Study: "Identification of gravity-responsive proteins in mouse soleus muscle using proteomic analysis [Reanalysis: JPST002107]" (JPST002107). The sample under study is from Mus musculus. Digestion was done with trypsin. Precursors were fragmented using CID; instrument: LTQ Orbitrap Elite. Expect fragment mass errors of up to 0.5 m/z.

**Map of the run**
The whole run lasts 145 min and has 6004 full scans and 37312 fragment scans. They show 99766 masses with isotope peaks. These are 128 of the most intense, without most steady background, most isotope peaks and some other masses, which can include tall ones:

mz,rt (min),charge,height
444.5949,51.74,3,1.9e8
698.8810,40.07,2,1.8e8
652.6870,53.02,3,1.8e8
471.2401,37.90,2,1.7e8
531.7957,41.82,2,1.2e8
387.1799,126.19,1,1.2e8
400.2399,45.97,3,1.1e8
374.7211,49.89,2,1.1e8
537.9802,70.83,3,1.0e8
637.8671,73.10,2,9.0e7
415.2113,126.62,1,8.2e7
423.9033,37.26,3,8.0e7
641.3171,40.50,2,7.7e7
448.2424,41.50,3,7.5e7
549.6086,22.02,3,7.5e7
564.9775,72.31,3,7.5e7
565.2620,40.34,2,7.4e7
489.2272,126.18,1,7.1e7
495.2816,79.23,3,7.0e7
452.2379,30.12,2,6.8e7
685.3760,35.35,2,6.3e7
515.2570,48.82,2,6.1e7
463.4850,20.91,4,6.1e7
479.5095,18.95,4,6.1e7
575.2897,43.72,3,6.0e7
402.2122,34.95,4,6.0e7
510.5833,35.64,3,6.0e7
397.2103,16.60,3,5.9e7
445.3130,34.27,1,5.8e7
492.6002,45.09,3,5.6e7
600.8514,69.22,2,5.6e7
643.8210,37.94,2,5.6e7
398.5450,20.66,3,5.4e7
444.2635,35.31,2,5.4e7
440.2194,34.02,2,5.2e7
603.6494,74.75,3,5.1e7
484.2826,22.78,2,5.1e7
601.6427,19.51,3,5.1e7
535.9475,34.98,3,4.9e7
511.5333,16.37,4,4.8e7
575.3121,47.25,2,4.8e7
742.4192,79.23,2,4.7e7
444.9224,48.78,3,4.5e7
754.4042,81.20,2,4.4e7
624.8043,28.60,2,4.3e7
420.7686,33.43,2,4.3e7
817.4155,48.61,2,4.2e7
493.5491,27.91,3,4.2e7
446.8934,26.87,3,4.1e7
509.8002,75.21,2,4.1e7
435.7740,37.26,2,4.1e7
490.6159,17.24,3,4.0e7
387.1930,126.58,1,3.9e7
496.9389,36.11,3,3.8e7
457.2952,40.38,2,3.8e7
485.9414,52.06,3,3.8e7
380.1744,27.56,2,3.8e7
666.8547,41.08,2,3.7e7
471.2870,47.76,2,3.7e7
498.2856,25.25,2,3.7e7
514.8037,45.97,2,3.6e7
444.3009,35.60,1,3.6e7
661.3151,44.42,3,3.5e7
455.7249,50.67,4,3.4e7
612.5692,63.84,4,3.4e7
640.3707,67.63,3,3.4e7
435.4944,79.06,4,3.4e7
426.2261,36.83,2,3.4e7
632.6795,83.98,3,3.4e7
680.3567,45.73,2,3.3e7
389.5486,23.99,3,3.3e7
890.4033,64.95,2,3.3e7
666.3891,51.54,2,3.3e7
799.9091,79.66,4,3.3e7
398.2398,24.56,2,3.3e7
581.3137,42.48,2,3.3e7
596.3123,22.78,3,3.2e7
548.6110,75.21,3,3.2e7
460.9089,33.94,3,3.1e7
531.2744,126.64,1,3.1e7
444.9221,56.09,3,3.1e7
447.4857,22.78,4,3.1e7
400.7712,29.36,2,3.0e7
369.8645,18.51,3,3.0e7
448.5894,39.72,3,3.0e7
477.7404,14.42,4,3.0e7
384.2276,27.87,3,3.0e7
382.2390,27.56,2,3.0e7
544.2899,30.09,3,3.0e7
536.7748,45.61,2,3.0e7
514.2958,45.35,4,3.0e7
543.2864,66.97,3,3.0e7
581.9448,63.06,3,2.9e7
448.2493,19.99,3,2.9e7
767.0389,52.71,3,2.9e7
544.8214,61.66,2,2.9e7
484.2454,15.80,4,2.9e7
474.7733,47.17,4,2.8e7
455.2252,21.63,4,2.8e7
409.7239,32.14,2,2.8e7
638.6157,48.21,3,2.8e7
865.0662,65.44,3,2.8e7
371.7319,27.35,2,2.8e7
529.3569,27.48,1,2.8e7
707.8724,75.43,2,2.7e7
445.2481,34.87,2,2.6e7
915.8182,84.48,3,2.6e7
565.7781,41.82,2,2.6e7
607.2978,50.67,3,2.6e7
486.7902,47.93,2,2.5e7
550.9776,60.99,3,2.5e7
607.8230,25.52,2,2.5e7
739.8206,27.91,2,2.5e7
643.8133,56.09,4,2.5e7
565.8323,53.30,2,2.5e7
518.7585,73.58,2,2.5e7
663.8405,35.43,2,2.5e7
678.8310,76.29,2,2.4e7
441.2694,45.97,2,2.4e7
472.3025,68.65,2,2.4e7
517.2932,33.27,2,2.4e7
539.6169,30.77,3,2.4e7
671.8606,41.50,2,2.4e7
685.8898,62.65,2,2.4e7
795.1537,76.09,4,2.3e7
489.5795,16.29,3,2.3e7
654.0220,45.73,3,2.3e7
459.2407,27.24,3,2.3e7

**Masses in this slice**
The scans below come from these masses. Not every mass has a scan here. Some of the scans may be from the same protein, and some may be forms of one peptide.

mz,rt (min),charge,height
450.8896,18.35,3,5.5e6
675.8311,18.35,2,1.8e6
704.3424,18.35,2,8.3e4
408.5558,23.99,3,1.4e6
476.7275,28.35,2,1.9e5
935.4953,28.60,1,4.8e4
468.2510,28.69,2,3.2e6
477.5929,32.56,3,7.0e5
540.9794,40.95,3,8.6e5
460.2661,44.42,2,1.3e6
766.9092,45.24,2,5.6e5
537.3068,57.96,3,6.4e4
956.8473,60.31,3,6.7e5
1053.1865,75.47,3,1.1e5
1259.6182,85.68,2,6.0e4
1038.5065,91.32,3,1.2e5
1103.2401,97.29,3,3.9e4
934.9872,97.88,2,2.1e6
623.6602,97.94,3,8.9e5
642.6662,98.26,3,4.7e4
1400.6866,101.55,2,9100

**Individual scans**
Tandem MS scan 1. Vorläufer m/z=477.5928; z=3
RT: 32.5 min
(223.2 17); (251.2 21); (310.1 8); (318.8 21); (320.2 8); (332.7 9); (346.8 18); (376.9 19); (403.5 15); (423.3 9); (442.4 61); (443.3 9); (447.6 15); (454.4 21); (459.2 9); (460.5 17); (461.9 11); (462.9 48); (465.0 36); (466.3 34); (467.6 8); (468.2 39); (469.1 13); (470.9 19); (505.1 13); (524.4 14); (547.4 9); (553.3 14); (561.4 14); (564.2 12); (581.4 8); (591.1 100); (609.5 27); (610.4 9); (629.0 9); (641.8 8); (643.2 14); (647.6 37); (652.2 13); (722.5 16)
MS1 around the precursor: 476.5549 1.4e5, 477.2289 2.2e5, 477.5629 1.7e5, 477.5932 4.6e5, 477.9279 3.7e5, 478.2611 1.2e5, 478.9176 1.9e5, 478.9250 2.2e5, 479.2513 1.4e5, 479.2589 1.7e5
Top candidate: HISGEK[Carbamidomethyl]LGELYK
How sure: low, 55%
Lower-ranked matches: HISGE[Carbamidomethyl]KLGELYK (very low, 10%); HISGEKLGE[Carbamidomethyl]LYK (very low, 5%); something unlisted (very low, 30%)
These differ only in where the modification sits.
Protein: Beta-enolase (Eno3, P21550), if the peptide is right
Assigned peaks, assuming the first:
(223.2 17) (a2); (251.2 21) (b2); (310.1 8) (y2); (318.8 21) (n/a); (320.2 8) (b3-H2O); (332.7 9) (n/a); (346.8 18) (n/a); (376.9 19) (n/a); (403.5 15) (n/a); (423.3 9) (y3); (442.4 61) (n/a); (443.3 9) (n/a); (447.6 15) (n/a); (454.4 21) (y7++); (459.2 9) (n/a); (460.5 17) (n/a); (461.9 11) (n/a); (462.9 48) (n/a); (465.0 36) (n/a); (466.3 34) (n/a); (467.6 8) (n/a); (468.2 39) (n/a); (469.1 13) (n/a); (470.9 19) (n/a); (505.1 13) (b9++); (524.4 14) (b5); (547.4 9) (y9++); (553.3 14) (n/a); (561.4 14) (b10++); (564.2 12) (n/a); (581.4 8) (n/a); (591.1 100) (y10++); (609.5 27) (y5); (610.4 9) (y5 isotope); (629.0 9) (n/a); (641.8 8) (n/a); (643.2 14) (b11++); (647.6 37) (y11++); (652.2 13) (n/a); (722.5 16) (y6)

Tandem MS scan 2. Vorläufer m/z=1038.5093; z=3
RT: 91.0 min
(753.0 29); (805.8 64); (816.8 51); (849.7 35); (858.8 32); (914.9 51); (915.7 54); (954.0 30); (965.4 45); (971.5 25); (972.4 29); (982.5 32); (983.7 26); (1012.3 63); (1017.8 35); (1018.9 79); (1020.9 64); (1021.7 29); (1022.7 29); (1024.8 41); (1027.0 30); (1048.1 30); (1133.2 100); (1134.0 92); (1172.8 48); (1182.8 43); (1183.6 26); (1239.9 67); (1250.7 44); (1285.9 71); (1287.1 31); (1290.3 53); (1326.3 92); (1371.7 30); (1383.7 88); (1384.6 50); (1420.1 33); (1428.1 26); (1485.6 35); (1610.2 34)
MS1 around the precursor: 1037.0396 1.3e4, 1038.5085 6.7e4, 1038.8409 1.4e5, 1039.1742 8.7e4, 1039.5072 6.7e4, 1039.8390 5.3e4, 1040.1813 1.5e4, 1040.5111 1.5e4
Top candidate: no peptide assigned

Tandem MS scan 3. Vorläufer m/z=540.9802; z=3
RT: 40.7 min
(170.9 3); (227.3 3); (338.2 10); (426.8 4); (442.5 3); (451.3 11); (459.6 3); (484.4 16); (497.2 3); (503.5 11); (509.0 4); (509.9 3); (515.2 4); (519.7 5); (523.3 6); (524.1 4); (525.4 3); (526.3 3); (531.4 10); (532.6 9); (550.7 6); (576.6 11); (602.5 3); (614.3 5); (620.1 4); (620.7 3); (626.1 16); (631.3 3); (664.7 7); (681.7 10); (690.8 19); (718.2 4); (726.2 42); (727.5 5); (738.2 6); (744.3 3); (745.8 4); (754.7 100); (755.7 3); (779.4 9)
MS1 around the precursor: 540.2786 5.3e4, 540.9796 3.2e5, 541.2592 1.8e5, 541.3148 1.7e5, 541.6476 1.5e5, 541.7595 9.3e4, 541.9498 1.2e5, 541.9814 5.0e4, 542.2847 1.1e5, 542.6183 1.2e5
Top candidate: IGAEVYHH[Carbamidomethyl]LKGVIK
How sure: very low, 30%
Lower-ranked matches: IGAEVYH[Carbamidomethyl]HLKGVIK (very low, 30%); IGAEVYHHLK[Carbamidomethyl]GVIK (very low, 15%); something unlisted (very low, 25%)
These differ only in where the modification sits.
Protein: Beta-enolase (Eno3, P21550), if the peptide is right
Assigned peaks, assuming the first:
(170.9 3) (n/a); (227.3 3) (n/a); (338.2 10) (n/a); (426.8 4) (n/a); (442.5 3) (n/a); (451.3 11) (n/a); (459.6 3) (n/a); (484.4 16) (y12+++); (497.2 3) (n/a); (503.5 11) (y13+++); (509.0 4) (n/a); (509.9 3) (n/a); (515.2 4) (n/a); (519.7 5) (n/a); (523.3 6) (n/a); (524.1 4) (n/a); (525.4 3) (n/a); (526.3 3) (n/a); (531.4 10) (n/a); (532.6 9) (n/a); (550.7 6) (n/a); (576.6 11) (y9++); (602.5 3) (n/a); (614.3 5) (n/a); (620.1 4) (n/a); (620.7 3) (n/a); (626.1 16) (y10++); (631.3 3) (n/a); (664.7 7) (n/a); (681.7 10) (b12++ or y11-H2O++); (690.8 19) (y11++); (718.2 4) (n/a); (726.2 42) (y12++); (727.5 5) (n/a); (738.2 6) (b13++); (744.3 3) (n/a); (745.8 4) (n/a); (754.7 100) (y13++); (755.7 3) (n/a); (779.4 9) (n/a)

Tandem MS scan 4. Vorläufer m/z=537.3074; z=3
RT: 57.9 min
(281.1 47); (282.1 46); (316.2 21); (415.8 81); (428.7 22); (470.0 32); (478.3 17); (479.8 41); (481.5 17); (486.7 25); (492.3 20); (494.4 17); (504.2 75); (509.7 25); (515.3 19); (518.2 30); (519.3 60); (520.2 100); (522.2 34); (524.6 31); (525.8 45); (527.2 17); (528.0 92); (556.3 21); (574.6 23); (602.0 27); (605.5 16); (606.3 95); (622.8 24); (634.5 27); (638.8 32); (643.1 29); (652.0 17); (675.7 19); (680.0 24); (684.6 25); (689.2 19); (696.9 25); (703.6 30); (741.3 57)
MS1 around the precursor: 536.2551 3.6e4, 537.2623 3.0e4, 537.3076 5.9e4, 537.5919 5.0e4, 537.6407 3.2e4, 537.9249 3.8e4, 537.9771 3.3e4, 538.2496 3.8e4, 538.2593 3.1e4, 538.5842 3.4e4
Top candidate: [Carbamidomethyl]-HLGLPVFNTVKEAK
How sure: very low, 30%
Lower-ranked matches: H[Carbamidomethyl]LGLPVFNTVKEAK (very low, 5%); something unlisted (medium, 65%)
These differ only in where the modification sits.
Protein: Succinate--CoA ligase [ADP/GDP-forming] subunit alpha, mitochondrial (Suclg1, Q9WUM5), if the peptide is right
Assigned peaks, assuming the first:
(281.1 47) (n/a); (282.1 46) (n/a); (316.2 21) (n/a); (415.8 81) (n/a); (428.7 22) (n/a); (470.0 32) (n/a); (478.3 17) (b4); (479.8 41) (n/a); (481.5 17) (n/a); (486.7 25) (n/a); (492.3 20) (n/a); (494.4 17) (n/a); (504.2 75) (n/a); (509.7 25) (n/a); (515.3 19) (n/a); (518.2 30) (y9++); (519.3 60) (n/a); (520.2 100) (n/a); (522.2 34) (n/a); (524.6 31) (n/a); (525.8 45) (n/a); (527.2 17) (n/a); (528.0 92) (n/a); (556.3 21) (y5-H2O); (574.6 23) (n/a); (602.0 27) (n/a); (605.5 16) (n/a); (606.3 95) (n/a); (622.8 24) (n/a); (634.5 27) (n/a); (638.8 32) (n/a); (643.1 29) (n/a); (652.0 17) (y12++); (675.7 19) (n/a); (680.0 24) (n/a); (684.6 25) (n/a); (689.2 19) (n/a); (696.9 25) (b12++); (703.6 30) (n/a); (741.3 57) (n/a)

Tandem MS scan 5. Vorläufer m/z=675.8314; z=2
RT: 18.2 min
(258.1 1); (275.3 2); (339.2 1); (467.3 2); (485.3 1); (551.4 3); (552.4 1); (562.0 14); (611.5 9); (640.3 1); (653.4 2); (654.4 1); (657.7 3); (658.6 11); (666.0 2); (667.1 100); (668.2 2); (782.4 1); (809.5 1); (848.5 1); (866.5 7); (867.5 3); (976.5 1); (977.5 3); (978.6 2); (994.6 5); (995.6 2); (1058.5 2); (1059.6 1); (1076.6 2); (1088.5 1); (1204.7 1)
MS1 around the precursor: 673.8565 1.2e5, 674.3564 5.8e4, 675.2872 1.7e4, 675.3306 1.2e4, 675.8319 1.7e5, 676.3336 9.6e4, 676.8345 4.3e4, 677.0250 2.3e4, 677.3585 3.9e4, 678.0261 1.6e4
Top candidate: EVKQGEEFEQK
How sure: high, 99%
Protein: Adenylate kinase isoenzyme 1 (Ak1, Q9R0Y5)
Assigned peaks:
(258.1 1) (n/a); (275.3 2) (y2); (339.2 1) (n/a); (467.3 2) (n/a); (485.3 1) (n/a); (551.4 3) (y4); (552.4 1) (y4 isotope); (562.0 14) (y9++); (611.5 9) (y10++); (640.3 1) (n/a); (653.4 2) (b6-H2O); (654.4 1) (n/a); (657.7 3) (n/a); (658.6 11) (n/a); (666.0 2) (n/a); (667.1 100) (prec-H2O++); (668.2 2) (n/a); (782.4 1) (n/a); (809.5 1) (n/a); (848.5 1) (n/a); (866.5 7) (y7); (867.5 3) (y7 isotope); (976.5 1) (n/a); (977.5 3) (y8-NH3); (978.6 2) (y8-NH3 isotope); (994.6 5) (y8); (995.6 2) (y8 isotope); (1058.5 2) (n/a); (1059.6 1) (n/a); (1076.6 2) (b9); (1088.5 1) (n/a); (1204.7 1) (n/a)

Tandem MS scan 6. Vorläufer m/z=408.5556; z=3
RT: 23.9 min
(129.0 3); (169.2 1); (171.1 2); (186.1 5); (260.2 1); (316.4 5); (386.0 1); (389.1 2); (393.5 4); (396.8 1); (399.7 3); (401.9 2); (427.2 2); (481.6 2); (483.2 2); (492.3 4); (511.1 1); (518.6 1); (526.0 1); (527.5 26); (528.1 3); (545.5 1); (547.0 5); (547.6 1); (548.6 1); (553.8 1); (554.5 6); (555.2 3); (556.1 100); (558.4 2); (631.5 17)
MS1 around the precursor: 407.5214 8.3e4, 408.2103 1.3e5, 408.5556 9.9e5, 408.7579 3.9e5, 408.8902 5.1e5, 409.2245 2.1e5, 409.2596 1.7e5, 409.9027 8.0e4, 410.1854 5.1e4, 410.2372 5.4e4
Top candidate: IGAEVYHH[Carbamidomethyl]LK
How sure: low, 40%
Lower-ranked matches: IGAEVYH[Carbamidomethyl]HLK (very low, 30%); something unlisted (very low, 30%)
These differ only in where the modification sits.
Protein: Beta-enolase (Eno3, P21550), if the peptide is right
Assigned peaks, assuming the first:
(129.0 3) (y1-H2O); (169.2 1) (n/a); (171.1 2) (b2); (186.1 5) (n/a); (260.2 1) (n/a); (316.4 5) (n/a); (386.0 1) (n/a); (389.1 2) (n/a); (393.5 4) (n/a); (396.8 1) (n/a); (399.7 3) (n/a); (401.9 2) (n/a); (427.2 2) (y6++); (481.6 2) (n/a); (483.2 2) (n/a); (492.3 4) (n/a); (511.1 1) (n/a); (518.6 1) (n/a); (526.0 1) (n/a); (527.5 26) (y8++); (528.1 3) (n/a); (545.5 1) (n/a); (547.0 5) (y9-H2O++); (547.6 1) (n/a); (548.6 1) (n/a); (553.8 1) (n/a); (554.5 6) (n/a); (555.2 3) (n/a); (556.1 100) (y9++); (558.4 2) (n/a); (631.5 17) (n/a)

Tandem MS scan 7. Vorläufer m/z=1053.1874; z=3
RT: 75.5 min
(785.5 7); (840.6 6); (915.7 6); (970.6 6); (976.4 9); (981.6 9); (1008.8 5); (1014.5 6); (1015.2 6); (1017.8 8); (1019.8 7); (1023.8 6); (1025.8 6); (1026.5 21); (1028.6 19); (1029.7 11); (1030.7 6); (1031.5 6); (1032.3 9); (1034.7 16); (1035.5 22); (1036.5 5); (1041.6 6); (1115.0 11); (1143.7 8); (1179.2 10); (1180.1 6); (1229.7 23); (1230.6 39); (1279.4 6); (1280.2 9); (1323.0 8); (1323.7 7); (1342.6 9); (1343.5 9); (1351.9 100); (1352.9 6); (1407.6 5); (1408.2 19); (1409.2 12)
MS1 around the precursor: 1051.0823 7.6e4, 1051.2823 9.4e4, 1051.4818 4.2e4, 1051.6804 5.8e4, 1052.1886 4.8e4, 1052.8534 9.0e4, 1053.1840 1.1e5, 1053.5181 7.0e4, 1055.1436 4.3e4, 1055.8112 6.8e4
Top candidate: VN[Deamidated]QIGSVTESLQAC[Carbamidomethyl]KLAQSNGWGVMVSHR
How sure: very low, 10%
Lower-ranked matches: VNQIGSVTESLQAC[Carbamidomethyl]KLAQSN[Deamidated]GWGVMVSHR (very low, 10%); VNQIGSVTESIQAC[Carbamidomethyl]KLAQSN[Deamidated]GWGVMVSHR (very low, 10%); VNQIGSVTESLQAC[Carbamidomethyl]KLAQ[Deamidated]SNGWGVMVSHR (very low, 10%); something unlisted (low, 60%)
Protein: Beta-enolase (Eno3, P21550) (or a close relative), if the peptide is right
Assigned peaks, assuming the first:
(785.5 7) (y7); (840.6 6) (n/a); (915.7 6) (y16++); (970.6 6) (n/a); (976.4 9) (n/a); (981.6 9) (n/a); (1008.8 5) (b19++); (1014.5 6) (n/a); (1015.2 6) (y18++); (1017.8 8) (n/a); (1019.8 7) (n/a); (1023.8 6) (n/a); (1025.8 6) (n/a); (1026.5 21) (n/a); (1028.6 19) (y9); (1029.7 11) (y9 isotope); (1030.7 6) (n/a); (1031.5 6) (n/a); (1032.3 9) (n/a); (1034.7 16) (n/a); (1035.5 22) (n/a); (1036.5 5) (n/a); (1041.6 6) (n/a); (1115.0 11) (y20++); (1143.7 8) (n/a); (1179.2 10) (n/a); (1180.1 6) (n/a); (1229.7 23) (y11); (1230.6 39) (y22++); (1279.4 6) (n/a); (1280.2 9) (n/a); (1323.0 8) (n/a); (1323.7 7) (n/a); (1342.6 9) (n/a); (1343.5 9) (n/a); (1351.9 100) (y25++); (1352.9 6) (n/a); (1407.6 5) (n/a); (1408.2 19) (y26++); (1409.2 12) (n/a)

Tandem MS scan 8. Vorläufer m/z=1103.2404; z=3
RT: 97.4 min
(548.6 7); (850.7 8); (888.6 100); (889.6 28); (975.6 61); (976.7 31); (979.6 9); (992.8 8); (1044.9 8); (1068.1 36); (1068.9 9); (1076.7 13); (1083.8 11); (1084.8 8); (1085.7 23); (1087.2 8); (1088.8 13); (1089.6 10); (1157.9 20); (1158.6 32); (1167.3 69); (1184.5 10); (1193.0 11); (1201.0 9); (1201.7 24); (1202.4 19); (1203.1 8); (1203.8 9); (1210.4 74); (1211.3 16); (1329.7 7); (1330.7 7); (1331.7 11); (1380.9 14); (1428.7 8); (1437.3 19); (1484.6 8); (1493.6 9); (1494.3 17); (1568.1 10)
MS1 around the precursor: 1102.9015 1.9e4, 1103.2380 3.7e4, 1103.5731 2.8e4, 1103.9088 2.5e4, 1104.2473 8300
Top candidate: QAGVATKGPNEYIQEIEFENLSPGSVIIFR at M+1
How sure: low, 45%
Lower-ranked matches: QAGVATKGPN[Deamidated]EYIQEIEFENLSPGSVIIFR (very low, 15%); Q[Deamidated]AGVATKGPNEYIQEIEFENLSPGSVIIFR (very low, 15%); QAGVATKGPNEYIQ[Deamidated]EIEFENLSPGSVIIFR (very low, 10%); something unlisted (very low, 15%)
Protein: Glycogen debranching enzyme (Agl, F8VPN4)
Assigned peaks, assuming the first:
(548.6 7) (y4); (850.7 8) (b16++); (888.6 100) (y8); (889.6 28) (y8 isotope); (975.6 61) (y9); (976.7 31) (y9 isotope); (979.6 9) (b18-H2O++); (992.8 8) (n/a); (1044.9 8) (n/a); (1068.1 36) (n/a); (1068.9 9) (n/a); (1076.7 13) (n/a); (1083.8 11) (n/a); (1084.8 8) (n/a); (1085.7 23) (n/a); (1087.2 8) (n/a); (1088.8 13) (y10); (1089.6 10) (y10 isotope); (1157.9 20) (b21-H2O++); (1158.6 32) (n/a); (1167.3 69) (n/a); (1184.5 10) (n/a); (1193.0 11) (n/a); (1201.0 9) (b22-H2O++); (1201.7 24) (n/a); (1202.4 19) (n/a); (1203.1 8) (n/a); (1203.8 9) (n/a); (1210.4 74) (b22++); (1211.3 16) (n/a); (1329.7 7) (b13); (1330.7 7) (n/a); (1331.7 11) (y12); (1380.9 14) (n/a); (1428.7 8) (n/a); (1437.3 19) (n/a); (1484.6 8) (b28-H2O++); (1493.6 9) (b28++); (1494.3 17) (n/a); (1568.1 10) (n/a)

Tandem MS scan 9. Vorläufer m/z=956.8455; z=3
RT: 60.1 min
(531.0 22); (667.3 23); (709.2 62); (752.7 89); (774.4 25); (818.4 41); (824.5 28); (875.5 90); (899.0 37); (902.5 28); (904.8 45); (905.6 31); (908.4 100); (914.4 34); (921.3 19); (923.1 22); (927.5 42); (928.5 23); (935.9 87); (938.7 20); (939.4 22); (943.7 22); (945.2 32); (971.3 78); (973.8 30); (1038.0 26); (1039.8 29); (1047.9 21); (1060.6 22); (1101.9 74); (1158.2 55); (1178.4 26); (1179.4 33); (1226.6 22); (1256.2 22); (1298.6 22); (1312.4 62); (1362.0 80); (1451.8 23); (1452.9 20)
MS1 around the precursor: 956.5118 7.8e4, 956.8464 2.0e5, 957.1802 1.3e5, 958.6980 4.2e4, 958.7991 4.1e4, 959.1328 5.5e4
Top candidate: unidentified

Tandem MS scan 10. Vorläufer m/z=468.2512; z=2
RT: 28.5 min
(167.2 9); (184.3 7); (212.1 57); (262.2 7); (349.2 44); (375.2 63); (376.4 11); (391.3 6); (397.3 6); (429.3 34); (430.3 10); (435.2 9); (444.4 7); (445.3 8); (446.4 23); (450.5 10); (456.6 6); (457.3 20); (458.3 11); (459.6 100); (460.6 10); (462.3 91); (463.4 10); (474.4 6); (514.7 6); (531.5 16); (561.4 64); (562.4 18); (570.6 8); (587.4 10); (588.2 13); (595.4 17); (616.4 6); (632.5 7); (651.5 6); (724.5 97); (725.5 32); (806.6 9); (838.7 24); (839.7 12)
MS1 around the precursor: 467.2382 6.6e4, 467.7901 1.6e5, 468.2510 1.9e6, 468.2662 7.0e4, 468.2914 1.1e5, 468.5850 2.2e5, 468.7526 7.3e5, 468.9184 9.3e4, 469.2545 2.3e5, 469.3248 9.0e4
Top candidate: [Carbamyl]-MSLSVLSR
How sure: fairly high, 85%
Lower-ranked matches: something unlisted (very low, 15%)
Protein: F-actin-capping protein subunit alpha-3 (Capza3, P70190)
Assigned peaks:
(167.2 9) (n/a); (184.3 7) (n/a); (212.1 57) (n/a); (262.2 7) (n/a); (349.2 44) (n/a); (375.2 63) (b3 or y3); (376.4 11) (n/a); (391.3 6) (n/a); (397.3 6) (n/a); (429.3 34) (n/a); (430.3 10) (n/a); (435.2 9) (n/a); (444.4 7) (b4-H2O); (445.3 8) (n/a); (446.4 23) (n/a); (450.5 10) (n/a); (456.6 6) (n/a); (457.3 20) (y4-NH3); (458.3 11) (n/a); (459.6 100) (prec-H2O++); (460.6 10) (n/a); (462.3 91) (b4); (463.4 10) (b4 isotope); (474.4 6) (y4); (514.7 6) (n/a); (531.5 16) (n/a); (561.4 64) (y5); (562.4 18) (y5 isotope); (570.6 8) (n/a); (587.4 10) (n/a); (588.2 13) (n/a); (595.4 17) (n/a); (616.4 6) (n/a); (632.5 7) (n/a); (651.5 6) (n/a); (724.5 97) (n/a); (725.5 32) (n/a); (806.6 9) (n/a); (838.7 24) (n/a); (839.7 12) (n/a)

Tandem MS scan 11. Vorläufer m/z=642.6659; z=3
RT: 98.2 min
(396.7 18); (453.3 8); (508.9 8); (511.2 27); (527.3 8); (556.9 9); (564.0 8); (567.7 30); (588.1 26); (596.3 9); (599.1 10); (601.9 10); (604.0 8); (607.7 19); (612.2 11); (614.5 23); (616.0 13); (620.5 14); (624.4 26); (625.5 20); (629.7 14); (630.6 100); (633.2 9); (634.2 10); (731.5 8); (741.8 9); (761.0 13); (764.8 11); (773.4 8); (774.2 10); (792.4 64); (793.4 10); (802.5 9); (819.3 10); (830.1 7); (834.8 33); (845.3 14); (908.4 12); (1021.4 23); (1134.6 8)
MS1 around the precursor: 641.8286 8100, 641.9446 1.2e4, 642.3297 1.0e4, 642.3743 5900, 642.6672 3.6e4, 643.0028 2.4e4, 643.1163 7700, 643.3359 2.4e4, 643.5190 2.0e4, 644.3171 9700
Top candidate: [Carbamidomethyl]-LAMQEFMILPVGASSFK
How sure: very low, 25%
Lower-ranked matches: LAMQE[Carbamidomethyl]FMILPVGASSFK (very low, 5%); something unlisted (medium, 70%)
These differ only in where the modification sits.
Protein: Beta-enolase (Eno3, P21550), if the peptide is right
Assigned peaks, assuming the first:
(396.7 18) (y8++); (453.3 8) (y9++); (508.9 8) (n/a); (511.2 27) (b8++); (527.3 8) (n/a); (556.9 9) (n/a); (564.0 8) (n/a); (567.7 30) (b9++); (588.1 26) (n/a); (596.3 9) (y6); (599.1 10) (n/a); (601.9 10) (n/a); (604.0 8) (n/a); (607.7 19) (n/a); (612.2 11) (n/a); (614.5 23) (n/a); (616.0 13) (n/a); (620.5 14) (n/a); (624.4 26) (n/a); (625.5 20) (n/a); (629.7 14) (n/a); (630.6 100) (b5); (633.2 9) (n/a); (634.2 10) (n/a); (731.5 8) (n/a); (741.8 9) (n/a); (761.0 13) (n/a); (764.8 11) (n/a); (773.4 8) (b14++); (774.2 10) (n/a); (792.4 64) (y8); (793.4 10) (y8 isotope); (802.5 9) (n/a); (819.3 10) (n/a); (830.1 7) (n/a); (834.8 33) (n/a); (845.3 14) (n/a); (908.4 12) (b7); (1021.4 23) (b8); (1134.6 8) (b9)

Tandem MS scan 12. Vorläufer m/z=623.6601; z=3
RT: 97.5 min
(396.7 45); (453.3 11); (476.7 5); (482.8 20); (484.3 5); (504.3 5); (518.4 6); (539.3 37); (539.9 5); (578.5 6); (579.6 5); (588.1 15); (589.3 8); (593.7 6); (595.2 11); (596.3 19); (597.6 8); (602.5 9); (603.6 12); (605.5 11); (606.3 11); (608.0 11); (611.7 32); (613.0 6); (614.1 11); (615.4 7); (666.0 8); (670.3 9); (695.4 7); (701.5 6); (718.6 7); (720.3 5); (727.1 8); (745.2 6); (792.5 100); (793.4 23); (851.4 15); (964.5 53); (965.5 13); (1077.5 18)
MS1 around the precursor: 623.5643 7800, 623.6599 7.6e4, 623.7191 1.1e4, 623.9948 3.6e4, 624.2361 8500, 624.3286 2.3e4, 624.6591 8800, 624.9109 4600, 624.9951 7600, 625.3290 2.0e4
Top candidate: LAMQEFMILPVGASSFK
How sure: fairly high, 90%
Protein: Beta-enolase (Eno3, P21550)
Assigned peaks:
(396.7 45) (y8++); (453.3 11) (y9++); (476.7 5) (n/a); (482.8 20) (b8++); (484.3 5) (n/a); (504.3 5) (n/a); (518.4 6) (n/a); (539.3 37) (y5); (539.9 5) (n/a); (578.5 6) (n/a); (579.6 5) (n/a); (588.1 15) (b10++); (589.3 8) (n/a); (593.7 6) (n/a); (595.2 11) (n/a); (596.3 19) (y6); (597.6 8) (n/a); (602.5 9) (n/a); (603.6 12) (n/a); (605.5 11) (n/a); (606.3 11) (n/a); (608.0 11) (n/a); (611.7 32) (n/a); (613.0 6) (n/a); (614.1 11) (n/a); (615.4 7) (n/a); (666.0 8) (b12++); (670.3 9) (n/a); (695.4 7) (y7); (701.5 6) (b13++); (718.6 7) (n/a); (720.3 5) (b6); (727.1 8) (n/a); (745.2 6) (n/a); (792.5 100) (y8); (793.4 23) (y8 isotope); (851.4 15) (b7); (964.5 53) (b8); (965.5 13) (b8 isotope); (1077.5 18) (b9)

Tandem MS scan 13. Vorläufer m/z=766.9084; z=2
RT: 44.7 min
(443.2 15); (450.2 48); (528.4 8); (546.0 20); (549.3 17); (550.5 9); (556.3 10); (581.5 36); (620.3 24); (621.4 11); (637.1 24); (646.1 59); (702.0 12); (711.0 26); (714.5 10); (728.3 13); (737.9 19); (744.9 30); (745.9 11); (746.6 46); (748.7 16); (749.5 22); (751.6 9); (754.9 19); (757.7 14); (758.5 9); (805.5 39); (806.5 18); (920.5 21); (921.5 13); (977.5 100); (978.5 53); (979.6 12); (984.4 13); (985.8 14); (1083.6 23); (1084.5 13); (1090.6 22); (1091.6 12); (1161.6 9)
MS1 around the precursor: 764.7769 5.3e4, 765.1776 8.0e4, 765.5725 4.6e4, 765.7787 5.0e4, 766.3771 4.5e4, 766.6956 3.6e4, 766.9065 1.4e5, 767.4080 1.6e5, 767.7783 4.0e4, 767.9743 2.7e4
Top candidate: IEEALGDK[Carbamidomethyl]AVFAGR
How sure: fairly high, 90%
Protein: Beta-enolase (Eno3, P21550)
Assigned peaks:
(443.2 15) (b4); (450.2 48) (y4); (528.4 8) (a5); (546.0 20) (y10++); (549.3 17) (y5); (550.5 9) (n/a); (556.3 10) (b5); (581.5 36) (y11++); (620.3 24) (y6); (621.4 11) (y6 isotope); (637.1 24) (n/a); (646.1 59) (y12++); (702.0 12) (n/a); (711.0 26) (n/a); (714.5 10) (n/a); (728.3 13) (b7); (737.9 19) (n/a); (744.9 30) (n/a); (745.9 11) (n/a); (746.6 46) (n/a); (748.7 16) (n/a); (749.5 22) (n/a); (751.6 9) (n/a); (754.9 19) (n/a); (757.7 14) (n/a); (758.5 9) (n/a); (805.5 39) (y7); (806.5 18) (y7 isotope); (920.5 21) (y8); (921.5 13) (y8 isotope); (977.5 100) (y9); (978.5 53) (y9 isotope); (979.6 12) (n/a); (984.4 13) (b9); (985.8 14) (n/a); (1083.6 23) (b10); (1084.5 13) (b10 isotope); (1090.6 22) (y10); (1091.6 12) (y10 isotope); (1161.6 9) (y11)

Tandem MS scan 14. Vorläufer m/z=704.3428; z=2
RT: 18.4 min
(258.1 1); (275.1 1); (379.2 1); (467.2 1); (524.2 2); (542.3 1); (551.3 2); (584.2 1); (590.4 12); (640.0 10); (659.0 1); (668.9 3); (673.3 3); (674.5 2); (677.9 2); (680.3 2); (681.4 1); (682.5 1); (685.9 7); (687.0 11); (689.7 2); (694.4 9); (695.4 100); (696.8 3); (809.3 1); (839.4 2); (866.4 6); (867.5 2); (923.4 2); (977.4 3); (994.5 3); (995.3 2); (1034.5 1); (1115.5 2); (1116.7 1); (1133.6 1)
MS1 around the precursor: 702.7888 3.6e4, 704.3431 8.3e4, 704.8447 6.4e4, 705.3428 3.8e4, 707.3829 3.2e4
Top candidate: not identified

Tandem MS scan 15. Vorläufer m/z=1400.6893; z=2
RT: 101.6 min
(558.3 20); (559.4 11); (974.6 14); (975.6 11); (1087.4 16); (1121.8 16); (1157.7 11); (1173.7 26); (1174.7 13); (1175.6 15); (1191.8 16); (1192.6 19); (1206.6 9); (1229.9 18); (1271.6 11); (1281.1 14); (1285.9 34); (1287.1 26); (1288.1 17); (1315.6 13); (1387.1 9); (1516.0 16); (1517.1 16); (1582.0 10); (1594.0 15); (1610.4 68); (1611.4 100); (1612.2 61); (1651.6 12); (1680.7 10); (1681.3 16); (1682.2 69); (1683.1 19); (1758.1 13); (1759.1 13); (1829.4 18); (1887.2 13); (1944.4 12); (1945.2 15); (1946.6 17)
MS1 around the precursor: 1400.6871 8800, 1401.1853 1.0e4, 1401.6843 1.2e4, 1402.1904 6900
Top candidate: [Carbamidomethyl]-DATNVGDEGGFAPNILENNEALELLK
How sure: very low, 35%
Lower-ranked matches: something unlisted (medium, 65%)
Protein: Beta-enolase (Eno3, P21550), if the peptide is right
Assigned peaks:
(558.3 20) (b5); (559.4 11) (n/a); (974.6 14) (n/a); (975.6 11) (n/a); (1087.4 16) (n/a); (1121.8 16) (n/a); (1157.7 11) (n/a); (1173.7 26) (b12-H2O); (1174.7 13) (n/a); (1175.6 15) (n/a); (1191.8 16) (b12); (1192.6 19) (n/a); (1206.6 9) (n/a); (1229.9 18) (n/a); (1271.6 11) (n/a); (1281.1 14) (n/a); (1285.9 34) (y11); (1287.1 26) (y11 isotope); (1288.1 17) (n/a); (1315.6 13) (n/a); (1387.1 9) (n/a); (1516.0 16) (b15); (1517.1 16) (b15 isotope); (1582.0 10) (n/a); (1594.0 15) (n/a); (1610.4 68) (n/a); (1611.4 100) (n/a); (1612.2 61) (n/a); (1651.6 12) (n/a); (1680.7 10) (n/a); (1681.3 16) (y15); (1682.2 69) (n/a); (1683.1 19) (n/a); (1758.1 13) (b17); (1759.1 13) (b17 isotope); (1829.4 18) (n/a); (1887.2 13) (n/a); (1944.4 12) (n/a); (1945.2 15) (n/a); (1946.6 17) (n/a)

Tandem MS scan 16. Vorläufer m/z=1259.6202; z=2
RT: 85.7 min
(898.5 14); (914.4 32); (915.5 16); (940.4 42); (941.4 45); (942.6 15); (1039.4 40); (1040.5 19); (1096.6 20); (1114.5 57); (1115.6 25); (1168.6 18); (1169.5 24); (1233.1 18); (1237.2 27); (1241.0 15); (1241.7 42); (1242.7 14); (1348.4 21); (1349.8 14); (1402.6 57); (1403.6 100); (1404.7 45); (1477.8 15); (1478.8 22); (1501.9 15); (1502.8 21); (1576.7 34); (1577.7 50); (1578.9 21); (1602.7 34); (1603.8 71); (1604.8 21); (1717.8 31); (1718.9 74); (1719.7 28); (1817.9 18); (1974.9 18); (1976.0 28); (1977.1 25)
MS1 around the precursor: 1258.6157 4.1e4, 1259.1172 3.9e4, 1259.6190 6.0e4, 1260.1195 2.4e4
Top candidate: KVNAEGTVDTVFSEVCTYLDSLK
How sure: fairly high, 90%
Protein: Adenylate kinase isoenzyme 1 (Ak1, Q9R0Y5)
Assigned peaks:
(898.5 14) (n/a); (914.4 32) (b9); (915.5 16) (b9 isotope); (940.4 42) (n/a); (941.4 45) (n/a); (942.6 15) (n/a); (1039.4 40) (n/a); (1040.5 19) (n/a); (1096.6 20) (b11-H2O); (1114.5 57) (b11); (1115.6 25) (b11 isotope); (1168.6 18) (n/a); (1169.5 24) (n/a); (1233.1 18) (n/a); (1237.2 27) (n/a); (1241.0 15) (n/a); (1241.7 42) (n/a); (1242.7 14) (n/a); (1348.4 21) (n/a); (1349.8 14) (n/a); (1402.6 57) (n/a); (1403.6 100) (n/a); (1404.7 45) (y12); (1477.8 15) (b14); (1478.8 22) (n/a); (1501.9 15) (n/a); (1502.8 21) (n/a); (1576.7 34) (b15); (1577.7 50) (n/a); (1578.9 21) (n/a); (1602.7 34) (n/a); (1603.8 71) (n/a); (1604.8 21) (y14); (1717.8 31) (n/a); (1718.9 74) (n/a); (1719.7 28) (n/a); (1817.9 18) (n/a); (1974.9 18) (n/a); (1976.0 28) (n/a); (1977.1 25) (n/a)

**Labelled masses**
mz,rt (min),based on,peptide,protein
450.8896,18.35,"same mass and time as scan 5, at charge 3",EVKQGEEFEQK,Ak1
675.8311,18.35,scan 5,EVKQGEEFEQK,Ak1
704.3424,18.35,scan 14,not assigned,-
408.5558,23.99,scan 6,IGAEVYHH[Carbamidomethyl]LK (only a guess),"Eno3, if the peptide is right"
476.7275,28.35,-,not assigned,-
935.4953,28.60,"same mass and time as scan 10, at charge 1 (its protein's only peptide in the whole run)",[Carbamyl]-MSLSVLSR,Capza3 (rests on one peptide)
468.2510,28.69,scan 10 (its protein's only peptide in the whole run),[Carbamyl]-MSLSVLSR,Capza3 (rests on one peptide)
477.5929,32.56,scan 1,HISGEK[Carbamidomethyl]LGELYK (uncertain),"Eno3, if the peptide is right"
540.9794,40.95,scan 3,IGAEVYHH[Carbamidomethyl]LKGVIK (only a guess),"Eno3, if the peptide is right"
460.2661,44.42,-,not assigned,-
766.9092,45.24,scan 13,IEEALGDK[Carbamidomethyl]AVFAGR,Eno3
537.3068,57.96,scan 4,[Carbamidomethyl]-HLGLPVFNTVKEAK (only a guess),"Suclg1, if the peptide is right"
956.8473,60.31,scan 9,not assigned,-
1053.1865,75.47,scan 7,VN[Deamidated]QIGSVTESLQAC[Carbamidomethyl]KLAQSNGWGVMVSHR (only a guess),"Eno3 (or a close relative), if the peptide is right"
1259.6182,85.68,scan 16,KVNAEGTVDTVFSEVCTYLDSLK,Ak1
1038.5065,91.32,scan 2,not assigned,-
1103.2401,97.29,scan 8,QAGVATKGPNEYIQEIEFENLSPGSVIIFR at M+1 (modification uncertain),Agl
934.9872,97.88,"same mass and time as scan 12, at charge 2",LAMQEFMILPVGASSFK,Eno3
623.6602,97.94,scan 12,LAMQEFMILPVGASSFK,Eno3
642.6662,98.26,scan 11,[Carbamidomethyl]-LAMQEFMILPVGASSFK (only a guess),"Eno3, if the peptide is right"
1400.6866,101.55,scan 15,[Carbamidomethyl]-DATNVGDEGGFAPNILENNEALELLK (only a guess),"Eno3, if the peptide is right"

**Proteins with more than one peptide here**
- Scans 5 and 16: 2 peptides of Adenylate kinase isoenzyme 1 (Ak1, Q9R0Y5). These scans cover residues 98-108 and 172-194 of its 194 residues.
- Scans 12 and 13: 2 peptides of Beta-enolase (Eno3, P21550). These scans cover residues 163-179 and 413-426 of its 434 residues. Scans 1, 3, 6, 7, 11 and 15 may belong here too.